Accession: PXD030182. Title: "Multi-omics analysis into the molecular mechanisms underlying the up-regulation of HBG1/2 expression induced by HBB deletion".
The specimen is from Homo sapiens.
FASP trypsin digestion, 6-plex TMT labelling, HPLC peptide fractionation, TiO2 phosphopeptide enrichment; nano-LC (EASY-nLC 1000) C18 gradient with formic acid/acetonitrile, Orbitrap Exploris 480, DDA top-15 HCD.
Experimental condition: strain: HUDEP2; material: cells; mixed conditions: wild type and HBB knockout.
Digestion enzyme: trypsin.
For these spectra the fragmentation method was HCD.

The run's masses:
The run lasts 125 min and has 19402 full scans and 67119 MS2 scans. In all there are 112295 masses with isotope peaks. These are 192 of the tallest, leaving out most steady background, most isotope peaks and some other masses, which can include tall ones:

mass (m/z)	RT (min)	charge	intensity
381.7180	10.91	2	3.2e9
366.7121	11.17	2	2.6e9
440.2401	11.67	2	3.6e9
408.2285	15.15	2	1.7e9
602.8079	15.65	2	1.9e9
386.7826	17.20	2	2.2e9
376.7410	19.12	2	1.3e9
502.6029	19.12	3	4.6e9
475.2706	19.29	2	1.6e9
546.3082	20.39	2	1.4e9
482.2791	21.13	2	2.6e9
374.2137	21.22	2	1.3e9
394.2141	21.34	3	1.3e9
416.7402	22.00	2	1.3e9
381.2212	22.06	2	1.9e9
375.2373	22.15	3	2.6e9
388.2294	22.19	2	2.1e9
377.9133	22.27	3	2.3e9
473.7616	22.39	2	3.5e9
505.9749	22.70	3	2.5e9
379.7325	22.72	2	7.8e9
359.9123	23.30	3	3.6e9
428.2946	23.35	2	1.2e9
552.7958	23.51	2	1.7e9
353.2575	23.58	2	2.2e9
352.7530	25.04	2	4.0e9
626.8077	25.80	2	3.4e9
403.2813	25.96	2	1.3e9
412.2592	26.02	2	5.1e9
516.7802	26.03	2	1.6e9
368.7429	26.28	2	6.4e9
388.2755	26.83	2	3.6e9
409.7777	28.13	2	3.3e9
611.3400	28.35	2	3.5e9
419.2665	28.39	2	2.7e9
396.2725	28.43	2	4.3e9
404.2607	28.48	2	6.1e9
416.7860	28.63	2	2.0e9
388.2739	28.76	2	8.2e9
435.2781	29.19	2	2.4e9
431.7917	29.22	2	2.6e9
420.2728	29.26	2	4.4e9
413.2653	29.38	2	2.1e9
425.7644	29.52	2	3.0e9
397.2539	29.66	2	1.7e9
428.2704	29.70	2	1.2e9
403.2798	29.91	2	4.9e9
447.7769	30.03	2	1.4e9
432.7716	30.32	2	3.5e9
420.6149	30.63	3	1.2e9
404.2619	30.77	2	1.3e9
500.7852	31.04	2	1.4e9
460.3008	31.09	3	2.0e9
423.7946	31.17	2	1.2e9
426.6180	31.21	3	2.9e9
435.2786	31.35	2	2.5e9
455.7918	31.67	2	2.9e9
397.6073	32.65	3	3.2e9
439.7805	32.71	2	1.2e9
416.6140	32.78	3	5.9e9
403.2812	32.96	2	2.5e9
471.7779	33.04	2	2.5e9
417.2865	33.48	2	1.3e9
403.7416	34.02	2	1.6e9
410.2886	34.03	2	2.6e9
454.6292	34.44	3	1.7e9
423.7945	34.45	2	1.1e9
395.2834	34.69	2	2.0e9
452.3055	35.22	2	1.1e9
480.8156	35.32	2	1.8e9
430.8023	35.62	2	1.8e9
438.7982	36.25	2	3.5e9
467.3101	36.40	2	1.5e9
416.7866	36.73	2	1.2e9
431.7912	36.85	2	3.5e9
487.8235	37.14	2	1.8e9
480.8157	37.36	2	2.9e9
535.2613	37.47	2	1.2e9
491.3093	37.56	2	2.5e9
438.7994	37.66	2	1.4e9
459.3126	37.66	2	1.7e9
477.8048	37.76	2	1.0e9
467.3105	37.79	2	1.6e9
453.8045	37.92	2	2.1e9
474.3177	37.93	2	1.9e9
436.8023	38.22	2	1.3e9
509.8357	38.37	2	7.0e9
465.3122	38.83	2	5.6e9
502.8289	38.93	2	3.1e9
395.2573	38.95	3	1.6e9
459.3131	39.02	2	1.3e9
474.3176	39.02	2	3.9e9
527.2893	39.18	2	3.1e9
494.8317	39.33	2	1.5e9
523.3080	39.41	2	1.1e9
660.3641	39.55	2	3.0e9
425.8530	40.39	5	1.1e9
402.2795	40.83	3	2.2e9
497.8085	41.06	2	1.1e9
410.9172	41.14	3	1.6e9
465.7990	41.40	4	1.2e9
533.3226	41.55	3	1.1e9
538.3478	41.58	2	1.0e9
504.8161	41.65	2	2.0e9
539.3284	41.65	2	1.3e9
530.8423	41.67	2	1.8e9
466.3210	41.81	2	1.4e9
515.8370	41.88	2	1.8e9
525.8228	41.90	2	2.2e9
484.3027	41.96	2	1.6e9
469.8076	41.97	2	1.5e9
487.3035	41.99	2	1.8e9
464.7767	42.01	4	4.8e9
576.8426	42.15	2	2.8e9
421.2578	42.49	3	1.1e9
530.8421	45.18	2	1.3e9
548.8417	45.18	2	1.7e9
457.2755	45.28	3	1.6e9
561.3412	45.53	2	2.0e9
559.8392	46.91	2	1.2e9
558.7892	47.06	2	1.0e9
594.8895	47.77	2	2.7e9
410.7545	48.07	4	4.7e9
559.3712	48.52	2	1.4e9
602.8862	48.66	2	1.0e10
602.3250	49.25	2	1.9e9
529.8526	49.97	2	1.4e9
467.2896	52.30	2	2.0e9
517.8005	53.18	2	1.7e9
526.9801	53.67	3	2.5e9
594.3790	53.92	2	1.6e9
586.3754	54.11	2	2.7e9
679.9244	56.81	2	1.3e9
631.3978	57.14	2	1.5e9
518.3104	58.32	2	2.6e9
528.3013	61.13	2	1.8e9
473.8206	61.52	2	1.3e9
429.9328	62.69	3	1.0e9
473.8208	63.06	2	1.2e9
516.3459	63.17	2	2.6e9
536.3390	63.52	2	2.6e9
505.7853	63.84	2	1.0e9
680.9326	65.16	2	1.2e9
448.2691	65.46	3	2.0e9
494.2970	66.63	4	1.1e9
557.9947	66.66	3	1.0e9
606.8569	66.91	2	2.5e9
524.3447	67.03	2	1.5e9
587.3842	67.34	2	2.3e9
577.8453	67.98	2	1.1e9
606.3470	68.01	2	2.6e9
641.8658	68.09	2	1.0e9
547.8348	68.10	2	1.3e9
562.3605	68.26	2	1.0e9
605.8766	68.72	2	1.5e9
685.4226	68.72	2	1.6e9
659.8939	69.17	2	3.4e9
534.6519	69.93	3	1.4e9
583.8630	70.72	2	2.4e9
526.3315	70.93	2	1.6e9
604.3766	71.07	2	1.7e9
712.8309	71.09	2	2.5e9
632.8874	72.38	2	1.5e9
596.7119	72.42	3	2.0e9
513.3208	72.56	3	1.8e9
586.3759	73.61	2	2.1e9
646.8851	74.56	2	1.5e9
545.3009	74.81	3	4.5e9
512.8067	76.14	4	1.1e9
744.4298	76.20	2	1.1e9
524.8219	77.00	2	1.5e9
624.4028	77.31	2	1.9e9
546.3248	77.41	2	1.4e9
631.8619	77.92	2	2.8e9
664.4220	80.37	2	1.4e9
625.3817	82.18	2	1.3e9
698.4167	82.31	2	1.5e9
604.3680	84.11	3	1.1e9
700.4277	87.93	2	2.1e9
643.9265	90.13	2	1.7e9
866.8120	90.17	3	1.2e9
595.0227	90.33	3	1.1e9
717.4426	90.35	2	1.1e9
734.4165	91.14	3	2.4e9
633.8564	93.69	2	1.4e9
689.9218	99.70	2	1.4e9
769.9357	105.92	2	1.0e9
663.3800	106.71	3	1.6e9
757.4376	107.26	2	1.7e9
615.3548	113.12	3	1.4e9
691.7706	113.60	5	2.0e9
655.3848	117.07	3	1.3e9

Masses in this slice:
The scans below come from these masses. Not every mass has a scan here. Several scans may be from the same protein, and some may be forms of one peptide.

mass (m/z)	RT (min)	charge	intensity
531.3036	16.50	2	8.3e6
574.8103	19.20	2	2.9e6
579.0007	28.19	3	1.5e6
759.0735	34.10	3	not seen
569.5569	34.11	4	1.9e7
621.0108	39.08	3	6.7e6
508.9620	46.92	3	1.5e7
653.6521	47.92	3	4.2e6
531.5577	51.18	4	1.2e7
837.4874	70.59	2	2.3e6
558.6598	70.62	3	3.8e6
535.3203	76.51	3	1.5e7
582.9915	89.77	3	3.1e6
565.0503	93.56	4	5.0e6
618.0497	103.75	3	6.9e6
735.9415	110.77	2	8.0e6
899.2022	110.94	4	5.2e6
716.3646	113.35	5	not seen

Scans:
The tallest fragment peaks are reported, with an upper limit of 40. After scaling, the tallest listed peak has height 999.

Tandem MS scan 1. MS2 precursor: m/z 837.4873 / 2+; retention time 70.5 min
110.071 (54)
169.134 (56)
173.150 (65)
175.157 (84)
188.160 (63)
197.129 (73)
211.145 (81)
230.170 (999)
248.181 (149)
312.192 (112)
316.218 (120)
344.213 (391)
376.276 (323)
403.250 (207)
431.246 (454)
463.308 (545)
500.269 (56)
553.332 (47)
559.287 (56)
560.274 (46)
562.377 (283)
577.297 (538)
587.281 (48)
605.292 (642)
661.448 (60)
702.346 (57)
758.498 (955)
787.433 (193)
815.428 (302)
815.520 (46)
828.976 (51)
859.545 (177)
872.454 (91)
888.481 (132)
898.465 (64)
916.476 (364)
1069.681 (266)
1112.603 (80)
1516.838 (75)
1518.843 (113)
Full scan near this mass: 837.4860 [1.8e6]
Putative IDs:
1. [+229.1629]-NSC[+71.0371]PLTPVVSK[+229.1629] (strong, 90%)
From: rRNA methyltransferase 1, mitochondrial (MRM1, Q6IN84)
Annotation: int(PV-CO) at 169.134, int(PV) at 197.129, int(PL) at 211.145, whole tag at 230.170, int(PLT) at 312.192, a1 at 316.218, b1 at 344.213, y1 at 376.276, a2 at 403.250, b2 at 431.246, y2 at 463.308, y3 at 562.377, a3 at 577.297, b3-H2O at 587.281, b3 at 605.292, y4 at 661.448, b4 at 702.346, y5 at 758.498, a5 at 787.433, b5 at 815.428, p-NH3 2+ at 828.976, y6 at 859.545, a6 at 888.481, b6-H2O at 898.465, b6 at 916.476, y8 at 1069.681, b8 at 1112.603

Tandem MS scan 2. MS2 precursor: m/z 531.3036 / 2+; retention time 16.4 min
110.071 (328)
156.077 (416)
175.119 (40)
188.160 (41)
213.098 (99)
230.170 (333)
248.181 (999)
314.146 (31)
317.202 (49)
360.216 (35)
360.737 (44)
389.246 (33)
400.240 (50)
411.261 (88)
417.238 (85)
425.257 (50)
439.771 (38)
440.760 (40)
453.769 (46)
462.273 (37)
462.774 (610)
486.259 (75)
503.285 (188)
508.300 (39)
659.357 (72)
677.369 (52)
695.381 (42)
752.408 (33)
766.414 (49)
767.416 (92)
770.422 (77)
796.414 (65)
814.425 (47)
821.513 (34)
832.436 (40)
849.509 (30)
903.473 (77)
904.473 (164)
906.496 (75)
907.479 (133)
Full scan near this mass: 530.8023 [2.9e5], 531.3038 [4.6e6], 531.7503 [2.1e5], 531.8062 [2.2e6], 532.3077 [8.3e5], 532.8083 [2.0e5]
Putative IDs: not identified

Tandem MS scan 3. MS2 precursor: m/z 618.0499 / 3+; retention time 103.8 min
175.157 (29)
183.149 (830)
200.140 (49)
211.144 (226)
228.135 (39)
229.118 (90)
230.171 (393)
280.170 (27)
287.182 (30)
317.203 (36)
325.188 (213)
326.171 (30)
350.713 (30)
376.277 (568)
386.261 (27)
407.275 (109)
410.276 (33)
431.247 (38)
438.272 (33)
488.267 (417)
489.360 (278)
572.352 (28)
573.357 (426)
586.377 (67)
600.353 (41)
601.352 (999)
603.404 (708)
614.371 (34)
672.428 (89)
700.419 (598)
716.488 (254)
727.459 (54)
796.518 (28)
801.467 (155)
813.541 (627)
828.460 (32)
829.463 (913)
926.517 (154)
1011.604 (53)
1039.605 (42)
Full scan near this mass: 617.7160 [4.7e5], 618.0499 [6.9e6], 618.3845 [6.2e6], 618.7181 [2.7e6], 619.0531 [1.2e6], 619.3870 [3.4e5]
Putative IDs:
1. [+229.1629]-SGGGIVEPIPLNIK[+229.1629] (very strong, 99%)
From: G patch domain-containing protein 11 (GPATCH11, Q8N954)
Annotation: int(PI-CO) at 183.149, int(LN-CO) at 200.140, int(PI) at 211.144, int(LN) at 228.135, int(VE) at 229.118, whole tag at 230.171, b1 at 317.203, int(PLN) at 325.188, int(VEP) at 326.171, y1 at 376.277, y5 2+ at 407.275, b3 at 431.247, int(IPLN) at 438.272, b4 at 488.267, y2 at 489.360, a5 at 573.357, y3-NH3 at 586.377, b5 at 601.352, y3 at 603.404, a6 at 672.428, b6 at 700.419, y4 at 716.488, y5-NH3 at 796.518, a7 at 801.467, y5 at 813.541, b7 at 829.463, b8 at 926.517, a9 at 1011.604, b9 at 1039.605

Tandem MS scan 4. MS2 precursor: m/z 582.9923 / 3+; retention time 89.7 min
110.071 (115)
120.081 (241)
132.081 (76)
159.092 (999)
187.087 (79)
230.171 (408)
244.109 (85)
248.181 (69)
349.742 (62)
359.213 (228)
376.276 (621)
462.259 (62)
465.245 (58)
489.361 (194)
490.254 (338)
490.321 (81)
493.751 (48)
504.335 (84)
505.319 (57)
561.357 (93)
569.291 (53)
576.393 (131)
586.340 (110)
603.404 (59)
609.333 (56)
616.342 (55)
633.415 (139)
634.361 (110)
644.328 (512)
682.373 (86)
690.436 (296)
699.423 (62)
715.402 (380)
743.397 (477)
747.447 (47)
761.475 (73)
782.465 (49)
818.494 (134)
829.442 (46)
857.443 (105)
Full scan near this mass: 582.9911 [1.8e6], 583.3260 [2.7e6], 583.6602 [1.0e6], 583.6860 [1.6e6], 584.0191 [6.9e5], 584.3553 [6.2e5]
Putative IDs:
1. [+229.1629]-EMPGVWGAGGSLK[+229.1629] (very strong, 99%)
From: Cip1-interacting zinc finger protein (CIZ1, Q9ULV3)
Annotation: Imm-W at 159.092, whole tag at 230.171, int(WG) at 244.109, b1 at 359.213, y1 at 376.276, a2 at 462.259, y2 at 489.361, b2 at 490.254, b3-H2O at 569.291, y3 at 576.393, y4 at 633.415, b4 at 644.328, y5 at 690.436, a5 at 715.402, b5 at 743.397, y6 at 761.475, y7 at 818.494

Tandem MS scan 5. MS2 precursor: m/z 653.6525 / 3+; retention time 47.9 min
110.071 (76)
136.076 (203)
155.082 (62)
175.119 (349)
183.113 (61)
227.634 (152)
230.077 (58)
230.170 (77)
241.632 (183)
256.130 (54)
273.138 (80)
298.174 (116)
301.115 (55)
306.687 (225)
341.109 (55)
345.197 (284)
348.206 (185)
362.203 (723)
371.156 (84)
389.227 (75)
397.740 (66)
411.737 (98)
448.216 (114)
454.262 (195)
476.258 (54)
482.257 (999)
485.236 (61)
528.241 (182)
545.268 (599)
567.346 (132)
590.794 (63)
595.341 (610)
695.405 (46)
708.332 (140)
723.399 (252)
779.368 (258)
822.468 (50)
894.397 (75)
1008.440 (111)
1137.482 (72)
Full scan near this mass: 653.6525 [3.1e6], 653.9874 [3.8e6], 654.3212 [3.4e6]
Putative IDs:
1. [+229.1629]-DHLQVENDAYPGTDR (very strong, 99%)
From: Angiogenic factor with G patch and FHA domains 1 (AGGF1, Q8N302)
Annotation: Imm-H at 110.071, Imm-Y at 136.076, int(PG) at 155.082, y1 at 175.119, int(ND) at 230.077, whole tag at 230.170, b2 2+ at 241.632, int(PGT) at 256.130, y5 2+ at 273.138, b3 2+ at 298.174, int(NDA) at 301.115, b1 at 345.197, b4 2+ at 362.203, int(PGTD) at 371.156, b5 2+ at 411.737, y4 at 448.216, a2 at 454.262, b6 2+ at 476.258, b2 at 482.257, y5-NH3 at 528.241, y5 at 545.268, a3 at 567.346, b8 2+ at 590.794, b3 at 595.341, a4 at 695.405, y6 at 708.332, b4 at 723.399, y7 at 779.368, b5 at 822.468, y8 at 894.397, y9 at 1008.440, y10 at 1137.482

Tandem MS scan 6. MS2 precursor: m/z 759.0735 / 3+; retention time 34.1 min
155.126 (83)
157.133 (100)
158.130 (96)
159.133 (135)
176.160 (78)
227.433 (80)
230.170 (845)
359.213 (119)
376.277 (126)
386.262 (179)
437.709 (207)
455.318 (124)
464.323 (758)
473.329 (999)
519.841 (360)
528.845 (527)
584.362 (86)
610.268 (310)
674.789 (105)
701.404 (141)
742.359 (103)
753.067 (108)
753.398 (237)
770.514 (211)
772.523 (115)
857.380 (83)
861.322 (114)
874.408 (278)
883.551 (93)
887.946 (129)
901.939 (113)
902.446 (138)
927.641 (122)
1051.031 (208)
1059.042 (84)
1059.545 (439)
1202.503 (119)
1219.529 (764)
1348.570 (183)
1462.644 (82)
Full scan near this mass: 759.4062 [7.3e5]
Putative IDs:
1. [+229.1629]-EERDDETDEPK[+229.1629]PK[+229.1629] (very strong, 99%)
From: Cell division cycle and apoptosis regulator protein 1 (CCAR1, Q8IX12)
Annotation: whole tag at 230.170, b1 at 359.213, y1 at 376.277, b5 2+ at 437.709, y2-H2O at 455.318, y4 2+ at 464.323, y2 at 473.329, y5-H2O 2+ at 519.841, y5 2+ at 528.845, int(EPK[+229.1629]) at 584.362, b8 2+ at 610.268, b9 2+ at 674.789, y8 2+ at 701.404, b4-NH3 at 742.359, p-H2O 3+ at 753.067, p-NH3 3+ at 753.398, b5-NH3 at 857.380, b5 at 874.408, b11 2+ at 901.939, b11 2+ M+1 at 902.446, y4 at 927.641, b8-NH3 at 1202.503, b8 at 1219.529, b9 at 1348.570

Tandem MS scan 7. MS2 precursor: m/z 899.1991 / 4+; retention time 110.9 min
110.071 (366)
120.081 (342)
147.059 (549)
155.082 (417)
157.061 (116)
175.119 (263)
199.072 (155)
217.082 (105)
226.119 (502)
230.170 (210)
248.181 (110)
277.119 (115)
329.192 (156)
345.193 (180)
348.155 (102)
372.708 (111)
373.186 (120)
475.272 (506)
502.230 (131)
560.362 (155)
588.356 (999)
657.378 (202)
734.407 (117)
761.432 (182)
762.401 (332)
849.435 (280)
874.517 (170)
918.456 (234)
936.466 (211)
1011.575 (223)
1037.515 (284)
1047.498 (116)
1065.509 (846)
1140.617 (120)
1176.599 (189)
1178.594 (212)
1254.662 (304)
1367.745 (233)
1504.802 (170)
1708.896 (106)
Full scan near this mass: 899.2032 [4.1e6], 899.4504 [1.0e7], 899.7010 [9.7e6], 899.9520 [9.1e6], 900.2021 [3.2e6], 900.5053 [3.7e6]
Putative IDs:
1. [+229.1629]-SGTIC[+71.0371]SSELPGAFEAAGFHLNEHLYNM[+15.9949]IIR (strong, 90%)
From: Calpain small subunit 1 (CAPNS1, P04632)
Annotation: Imm-H at 110.071, Imm-F at 120.081, int(PG) at 155.082, y1 at 175.119, int(SE-H2O) at 199.072, int(SE) at 217.082, int(PGA) at 226.119, whole tag at 230.170, int(FE) at 277.119, int(AFE) at 348.155, int(PGAF) at 373.186, b3 at 475.272, int(PGAFE) at 502.230, a4 at 560.362, b4 at 588.356, a5 at 734.407, y6-CH4SO at 761.432, b5 at 762.401, b6 at 849.435, y7-CH4SO at 874.517, b7-H2O at 918.456, b7 at 936.466, y8-CH4SO at 1011.575, a8 at 1037.515, b8-H2O at 1047.498, b8 at 1065.509, y9-CH4SO at 1140.617, b9 at 1178.594, y10-CH4SO at 1254.662, y11-CH4SO at 1367.745, y12-CH4SO at 1504.802, y14-CH4SO at 1708.896

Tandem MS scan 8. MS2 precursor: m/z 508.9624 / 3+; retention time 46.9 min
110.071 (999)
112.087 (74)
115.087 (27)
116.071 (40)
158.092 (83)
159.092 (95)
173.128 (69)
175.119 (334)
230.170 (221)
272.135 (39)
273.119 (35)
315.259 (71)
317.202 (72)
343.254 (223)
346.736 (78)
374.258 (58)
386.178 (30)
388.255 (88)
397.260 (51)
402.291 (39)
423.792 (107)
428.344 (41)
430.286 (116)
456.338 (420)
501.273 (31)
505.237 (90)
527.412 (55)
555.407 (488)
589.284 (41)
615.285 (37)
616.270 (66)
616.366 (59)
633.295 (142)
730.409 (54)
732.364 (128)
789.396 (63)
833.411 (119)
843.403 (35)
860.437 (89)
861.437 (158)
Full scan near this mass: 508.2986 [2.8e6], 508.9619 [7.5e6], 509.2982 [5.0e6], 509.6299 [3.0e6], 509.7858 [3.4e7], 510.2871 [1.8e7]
Putative IDs:
1. [+229.1629]-IIVHTVQSQDR (very strong, 99%)
From: Inhibitor of nuclear factor kappa-B kinase subunit alpha (CHUK, O15111)
Annotation: Imm-H at 110.071, Imm-R-NH3 at 112.087, y1-NH3 at 158.092, y1 at 175.119, whole tag at 230.170, y2-H2O at 272.135, y2-NH3 at 273.119, a1 at 315.259, b1 at 343.254, b4 2+ at 346.736, b5-H2O 2+ at 388.255, b5 2+ at 397.260, a2 at 428.344, b2 at 456.338, y4 at 505.237, a3 at 527.412, b3 at 555.407, y5-H2O at 615.285, y5-NH3 at 616.270, y5 at 633.295, y6 at 732.364, y7 at 833.411

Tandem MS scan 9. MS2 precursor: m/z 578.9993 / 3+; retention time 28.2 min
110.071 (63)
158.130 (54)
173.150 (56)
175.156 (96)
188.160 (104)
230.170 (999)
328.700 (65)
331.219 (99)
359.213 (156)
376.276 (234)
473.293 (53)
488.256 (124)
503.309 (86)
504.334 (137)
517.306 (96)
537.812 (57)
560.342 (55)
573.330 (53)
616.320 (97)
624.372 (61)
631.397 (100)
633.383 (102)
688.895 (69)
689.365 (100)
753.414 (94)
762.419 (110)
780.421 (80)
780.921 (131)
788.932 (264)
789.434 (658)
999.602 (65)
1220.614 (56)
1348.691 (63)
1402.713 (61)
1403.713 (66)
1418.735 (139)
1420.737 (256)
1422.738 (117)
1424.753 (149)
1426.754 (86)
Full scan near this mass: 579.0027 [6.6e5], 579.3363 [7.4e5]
Putative IDs:
1. [+229.1629]-EEQK[+229.1629]EEQK[+229.1629] (very strong, 99%)
From: Cell division cycle and apoptosis regulator protein 1 (CCAR1, Q8IX12) (or a close relative)
Annotation: whole tag at 230.170, a1 at 331.219, b1 at 359.213, y1 at 376.276, b2 at 488.256, y2 at 504.334, y5 2+ at 560.342, p-NH3 3+ at 573.330, b3 at 616.320, y6 2+ at 624.372, y3 at 633.383, y7 2+ at 688.895, y4 at 762.419

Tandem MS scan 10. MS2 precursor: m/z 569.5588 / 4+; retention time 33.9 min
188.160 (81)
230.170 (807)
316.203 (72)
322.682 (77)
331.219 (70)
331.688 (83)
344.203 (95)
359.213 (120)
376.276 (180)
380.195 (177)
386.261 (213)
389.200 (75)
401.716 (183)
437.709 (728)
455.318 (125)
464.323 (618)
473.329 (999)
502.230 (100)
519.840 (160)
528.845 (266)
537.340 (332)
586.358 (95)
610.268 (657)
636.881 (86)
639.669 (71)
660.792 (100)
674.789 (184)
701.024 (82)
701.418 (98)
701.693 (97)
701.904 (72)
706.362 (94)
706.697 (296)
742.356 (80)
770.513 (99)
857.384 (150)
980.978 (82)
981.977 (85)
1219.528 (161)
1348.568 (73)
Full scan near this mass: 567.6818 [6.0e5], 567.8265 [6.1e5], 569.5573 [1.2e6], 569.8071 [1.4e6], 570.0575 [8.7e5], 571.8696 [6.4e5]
Same neutral mass as scan 6, in a different charge state and at about the same time. The peaks in common include that scan's b8, b8 2+, b9, b9 2+, y1, y2, y4 2+ and y5 2+.
Putative IDs:
1. [+229.1629]-EERDDETDEPK[+229.1629]PK[+229.1629] (very strong, 99%)
From: Cell division cycle and apoptosis regulator protein 1 (CCAR1, Q8IX12)
Annotation: whole tag at 230.170, b3 2+ at 322.682, a1 at 331.219, b1 at 359.213, y1 at 376.276, b4 2+ at 380.195, b5 2+ at 437.709, y2-H2O at 455.318, y4 2+ at 464.323, y2 at 473.329, b6 2+ at 502.230, y5-H2O 2+ at 519.840, y5 2+ at 528.845, y6 2+ at 586.358, b8 2+ at 610.268, y7 2+ at 636.881, y12 3+ at 639.669, b9 2+ at 674.789, b4-NH3 at 742.356, b5-NH3 at 857.384, b8 at 1219.528, b9 at 1348.568

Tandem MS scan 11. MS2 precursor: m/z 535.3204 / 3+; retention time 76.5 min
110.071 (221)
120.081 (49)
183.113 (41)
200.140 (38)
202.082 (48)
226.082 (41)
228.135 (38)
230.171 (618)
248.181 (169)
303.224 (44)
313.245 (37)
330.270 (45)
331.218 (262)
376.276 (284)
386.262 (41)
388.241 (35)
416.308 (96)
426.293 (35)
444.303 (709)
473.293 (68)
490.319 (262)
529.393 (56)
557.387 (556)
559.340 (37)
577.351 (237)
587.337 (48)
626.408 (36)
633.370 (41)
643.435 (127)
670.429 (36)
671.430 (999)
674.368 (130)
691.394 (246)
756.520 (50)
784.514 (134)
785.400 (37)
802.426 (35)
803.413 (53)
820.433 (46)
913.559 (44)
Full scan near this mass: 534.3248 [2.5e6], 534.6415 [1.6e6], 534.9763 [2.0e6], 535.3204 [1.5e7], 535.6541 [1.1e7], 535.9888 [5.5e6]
Putative IDs:
1. [+229.1629]-TILNLENSNK[+229.1629] (very strong, 99%)
From: Cell division cycle and apoptosis regulator protein 1 (CCAR1, Q8IX12)
Annotation: int(LN-CO) at 200.140, int(NS) at 202.082, int(LN) at 228.135, whole tag at 230.171, a1 at 303.224, b1 at 331.218, y1 at 376.276, a2 at 416.308, b2-H2O at 426.293, b2 at 444.303, y2-NH3 at 473.293, y2 at 490.319, a3 at 529.393, b3 at 557.387, y3-H2O at 559.340, y3 at 577.351, a4 at 643.435, b4 at 671.430, y4-NH3 at 674.368, y4 at 691.394, a5 at 756.520, b5 at 784.514, y5-H2O at 802.426, y5-NH3 at 803.413, y5 at 820.433, b6 at 913.559

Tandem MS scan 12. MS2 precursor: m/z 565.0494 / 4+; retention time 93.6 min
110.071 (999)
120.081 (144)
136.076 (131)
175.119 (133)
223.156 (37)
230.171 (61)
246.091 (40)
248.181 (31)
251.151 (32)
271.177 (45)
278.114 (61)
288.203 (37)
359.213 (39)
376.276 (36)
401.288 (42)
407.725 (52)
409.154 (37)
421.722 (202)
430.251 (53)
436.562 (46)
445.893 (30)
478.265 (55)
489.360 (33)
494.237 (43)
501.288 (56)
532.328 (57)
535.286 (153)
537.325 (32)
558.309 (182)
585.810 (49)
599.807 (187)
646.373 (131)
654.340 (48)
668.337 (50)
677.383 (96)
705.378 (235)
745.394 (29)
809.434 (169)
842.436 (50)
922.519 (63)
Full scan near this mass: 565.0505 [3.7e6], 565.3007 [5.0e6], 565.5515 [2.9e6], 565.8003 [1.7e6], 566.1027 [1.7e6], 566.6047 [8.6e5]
Putative IDs:
1. [+229.1629]-EAAGFHLNEHLYNMIIR (very strong, 99%)
From: Calpain small subunit 1 (CAPNS1, P04632)
Annotation: Imm-H at 110.071, Imm-F at 120.081, Imm-Y at 136.076, y1 at 175.119, int(HL-CO) at 223.156, whole tag at 230.171, int(NM) at 246.091, int(HL) at 251.151, y2-NH3 at 271.177, int(YN) at 278.114, y2 at 288.203, b1 at 359.213, y3 at 401.288, int(YNM) at 409.154, b6 2+ at 421.722, b2 at 430.251, b10 3+ at 445.893, b7 2+ at 478.265, int(HLNE) at 494.237, b3 at 501.288, y4 at 532.328, b8 2+ at 535.286, b4 at 558.309, y9-H2O 2+ at 585.810, b9 2+ at 599.807, y5 at 646.373, b10 2+ at 668.337, a5 at 677.383, b5 at 705.378, y6 at 809.434, b6 at 842.436, y7 at 922.519

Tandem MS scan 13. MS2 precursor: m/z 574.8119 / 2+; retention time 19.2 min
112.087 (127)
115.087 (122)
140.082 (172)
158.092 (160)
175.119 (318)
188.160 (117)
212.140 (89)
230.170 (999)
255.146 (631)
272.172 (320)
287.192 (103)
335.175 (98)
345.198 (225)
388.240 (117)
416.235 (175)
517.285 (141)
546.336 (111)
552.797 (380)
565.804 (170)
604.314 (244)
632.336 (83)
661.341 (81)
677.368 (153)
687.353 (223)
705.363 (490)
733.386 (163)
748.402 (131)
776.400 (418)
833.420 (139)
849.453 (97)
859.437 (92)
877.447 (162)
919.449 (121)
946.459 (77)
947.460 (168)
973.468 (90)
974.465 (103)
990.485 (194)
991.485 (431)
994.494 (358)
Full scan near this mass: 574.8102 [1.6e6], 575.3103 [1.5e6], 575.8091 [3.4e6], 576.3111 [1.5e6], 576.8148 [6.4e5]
Putative IDs:
1. [+229.1629]-GETSTATPR (very strong, 99%)
From: Axin-1 (AXIN1, O15169)
Annotation: Imm-R-NH3 at 112.087, y1-NH3 at 158.092, y1 at 175.119, whole tag at 230.170, y2-NH3 at 255.146, y2 at 272.172, b1 at 287.192, a2 at 388.240, b2 at 416.235, b3 at 517.285, p-H2O 2+ at 565.804, b4 at 604.314, y6 at 632.336, a5 at 677.368, b5-H2O at 687.353, b5 at 705.363, y7 at 733.386, a6 at 748.402, b6 at 776.400, a7 at 849.453, b7-H2O at 859.437, b7 at 877.447

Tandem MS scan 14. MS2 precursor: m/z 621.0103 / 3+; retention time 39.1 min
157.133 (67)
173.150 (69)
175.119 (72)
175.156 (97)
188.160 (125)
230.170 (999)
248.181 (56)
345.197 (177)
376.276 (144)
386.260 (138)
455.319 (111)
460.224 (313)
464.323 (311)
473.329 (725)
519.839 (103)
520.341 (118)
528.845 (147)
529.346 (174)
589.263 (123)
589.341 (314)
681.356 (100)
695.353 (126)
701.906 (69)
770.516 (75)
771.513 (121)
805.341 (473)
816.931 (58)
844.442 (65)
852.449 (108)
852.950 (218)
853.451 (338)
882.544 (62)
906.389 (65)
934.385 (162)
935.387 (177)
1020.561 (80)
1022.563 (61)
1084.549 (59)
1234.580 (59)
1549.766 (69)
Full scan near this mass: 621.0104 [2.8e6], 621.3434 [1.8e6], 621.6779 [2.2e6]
Compared with scan 6, the neutral mass is about 414.19 Da lighter. Recurring here: scan 6's y1, y2, y4 2+ and y5 2+. Shifted by that mass: that scan's b5 to 460.224 (b2 here), b8 to 805.341 (b5 here), b9 to 934.385 (b6 here).
Putative IDs:
1. [+229.1629]-DDETDEPK[+229.1629]PK[+229.1629] (very strong, 99%)
From: Cell division cycle and apoptosis regulator protein 1 (CCAR1, Q8IX12)
Annotation: whole tag at 230.170, b1 at 345.197, y1 at 376.276, y2-H2O at 455.319, b2 at 460.224, y4 2+ at 464.323, y2 at 473.329, y5-H2O 2+ at 519.839, y5-H2O 2+ M+1 at 520.341, y5 2+ at 528.845, y5 2+ M+1 at 529.346, b3 at 589.263, b5 at 805.341, a6 at 906.389, b6 at 934.385, b6 M+1 at 935.387

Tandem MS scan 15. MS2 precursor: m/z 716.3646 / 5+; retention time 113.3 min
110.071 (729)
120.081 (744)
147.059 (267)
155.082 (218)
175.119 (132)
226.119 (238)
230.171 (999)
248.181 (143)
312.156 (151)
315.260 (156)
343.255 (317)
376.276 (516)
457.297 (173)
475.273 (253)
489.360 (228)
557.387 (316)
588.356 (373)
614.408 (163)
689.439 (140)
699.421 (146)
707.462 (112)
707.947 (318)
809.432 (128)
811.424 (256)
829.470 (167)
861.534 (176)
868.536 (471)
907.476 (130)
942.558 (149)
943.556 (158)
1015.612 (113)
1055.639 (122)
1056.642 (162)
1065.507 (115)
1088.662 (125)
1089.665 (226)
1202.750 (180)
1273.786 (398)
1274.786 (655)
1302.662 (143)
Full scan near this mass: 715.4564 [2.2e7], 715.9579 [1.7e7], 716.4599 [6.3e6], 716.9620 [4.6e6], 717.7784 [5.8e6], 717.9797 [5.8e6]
Compared with scan 7, the neutral mass is about 15.98 Da lighter. The peaks in common include scan 7's b3, b4, b8 and y1.
Putative IDs:
1. [+229.1629]-SGTIC[+71.0371]SSELPGAFEAAGFHLNEHLYNMIIR (weak, 60%)
From: Calpain small subunit 1 (CAPNS1, P04632), if the peptide is right
Annotation: Imm-H at 110.071, Imm-F at 120.081, y1 at 175.119, int(PGA) at 226.119, whole tag at 230.171, b3 at 475.273, b4 at 588.356, y6 at 809.432, b8 at 1065.507, y10 at 1302.662

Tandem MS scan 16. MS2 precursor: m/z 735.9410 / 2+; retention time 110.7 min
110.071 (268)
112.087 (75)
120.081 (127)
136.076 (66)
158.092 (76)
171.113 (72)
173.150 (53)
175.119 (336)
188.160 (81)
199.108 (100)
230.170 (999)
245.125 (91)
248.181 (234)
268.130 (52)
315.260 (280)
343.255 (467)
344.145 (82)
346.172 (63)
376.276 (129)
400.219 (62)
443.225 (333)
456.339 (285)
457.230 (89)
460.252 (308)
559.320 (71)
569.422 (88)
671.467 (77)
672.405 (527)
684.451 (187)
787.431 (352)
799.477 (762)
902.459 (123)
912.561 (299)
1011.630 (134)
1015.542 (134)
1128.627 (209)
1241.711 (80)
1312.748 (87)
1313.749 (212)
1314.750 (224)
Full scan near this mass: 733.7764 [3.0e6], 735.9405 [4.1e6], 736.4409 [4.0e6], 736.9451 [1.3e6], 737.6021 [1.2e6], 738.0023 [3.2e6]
Putative IDs:
1. [+229.1629]-LLLDDLVPTSR (very strong, 99%)
From: rRNA methyltransferase 1, mitochondrial (MRM1, Q6IN84)
Annotation: Imm-R-NH3 at 112.087, y1-NH3 at 158.092, int(PT-CO) at 171.113, y1 at 175.119, int(PT) at 199.108, whole tag at 230.170, y2-NH3 at 245.125, a1 at 315.260, b1 at 343.255, int(LDD) at 344.145, y3-NH3 at 346.172, y4-NH3 at 443.225, b2 at 456.339, int(LLDD) at 457.230, y4 at 460.252, y5 at 559.320, b3 at 569.422, y6 at 672.405, b4 at 684.451, y7 at 787.431, b5 at 799.477, y8 at 902.459, b6 at 912.561, b7 at 1011.630, y9 at 1015.542, y10 at 1128.627

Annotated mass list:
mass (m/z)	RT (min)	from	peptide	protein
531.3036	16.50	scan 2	unassigned	-
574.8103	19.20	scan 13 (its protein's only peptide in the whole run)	[+229.1629]-GETSTATPR	AXIN1 (rests on one peptide)
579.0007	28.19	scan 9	[+229.1629]-EEQK[+229.1629]EEQK[+229.1629]	CCAR1 (or a close relative)
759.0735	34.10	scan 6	[+229.1629]-EERDDETDEPK[+229.1629]PK[+229.1629]	CCAR1
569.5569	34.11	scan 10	[+229.1629]-EERDDETDEPK[+229.1629]PK[+229.1629]	CCAR1
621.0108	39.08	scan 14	[+229.1629]-DDETDEPK[+229.1629]PK[+229.1629]	CCAR1
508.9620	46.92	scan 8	[+229.1629]-IIVHTVQSQDR	CHUK
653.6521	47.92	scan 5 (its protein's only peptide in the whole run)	[+229.1629]-DHLQVENDAYPGTDR	AGGF1 (rests on one peptide)
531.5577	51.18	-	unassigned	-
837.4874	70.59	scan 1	[+229.1629]-NSC[+71.0371]PLTPVVSK[+229.1629]	MRM1
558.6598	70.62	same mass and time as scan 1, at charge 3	[+229.1629]-NSC[+71.0371]PLTPVVSK[+229.1629]	MRM1
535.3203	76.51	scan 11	[+229.1629]-TILNLENSNK[+229.1629]	CCAR1
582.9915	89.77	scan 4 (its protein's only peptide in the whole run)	[+229.1629]-EMPGVWGAGGSLK[+229.1629]	CIZ1 (rests on one peptide)
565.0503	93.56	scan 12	[+229.1629]-EAAGFHLNEHLYNMIIR	CAPNS1
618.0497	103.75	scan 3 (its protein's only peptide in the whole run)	[+229.1629]-SGGGIVEPIPLNIK[+229.1629]	GPATCH11 (rests on one peptide)
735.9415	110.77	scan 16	[+229.1629]-LLLDDLVPTSR	MRM1
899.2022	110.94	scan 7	[+229.1629]-SGTIC[+71.0371]SSELPGAFEAAGFHLNEHLYNM[+15.9949]IIR	CAPNS1
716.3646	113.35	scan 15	[+229.1629]-SGTIC[+71.0371]SSELPGAFEAAGFHLNEHLYNMIIR (uncertain)	CAPNS1, if the peptide is right

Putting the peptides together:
- Scans 1 and 16: 2 peptides of rRNA methyltransferase 1, mitochondrial (MRM1, Q6IN84). These scans cover residues 38-48 and 180-190 of its 353 residues.
- Scans 6, 9, 10, 11 and 14: 4 peptides of Cell division cycle and apoptosis regulator protein 1 (CCAR1, Q8IX12). These scans cover residues 673-680, 816-828 and 1068-1077 of its 1150 residues. 1 of the peptides could also come from a close relative.
- Scans 7 and 12: 2 peptides of Calpain small subunit 1 (CAPNS1, P04632). These scans cover residues 186-215 of its 268 residues. Scan 15 may belong here too.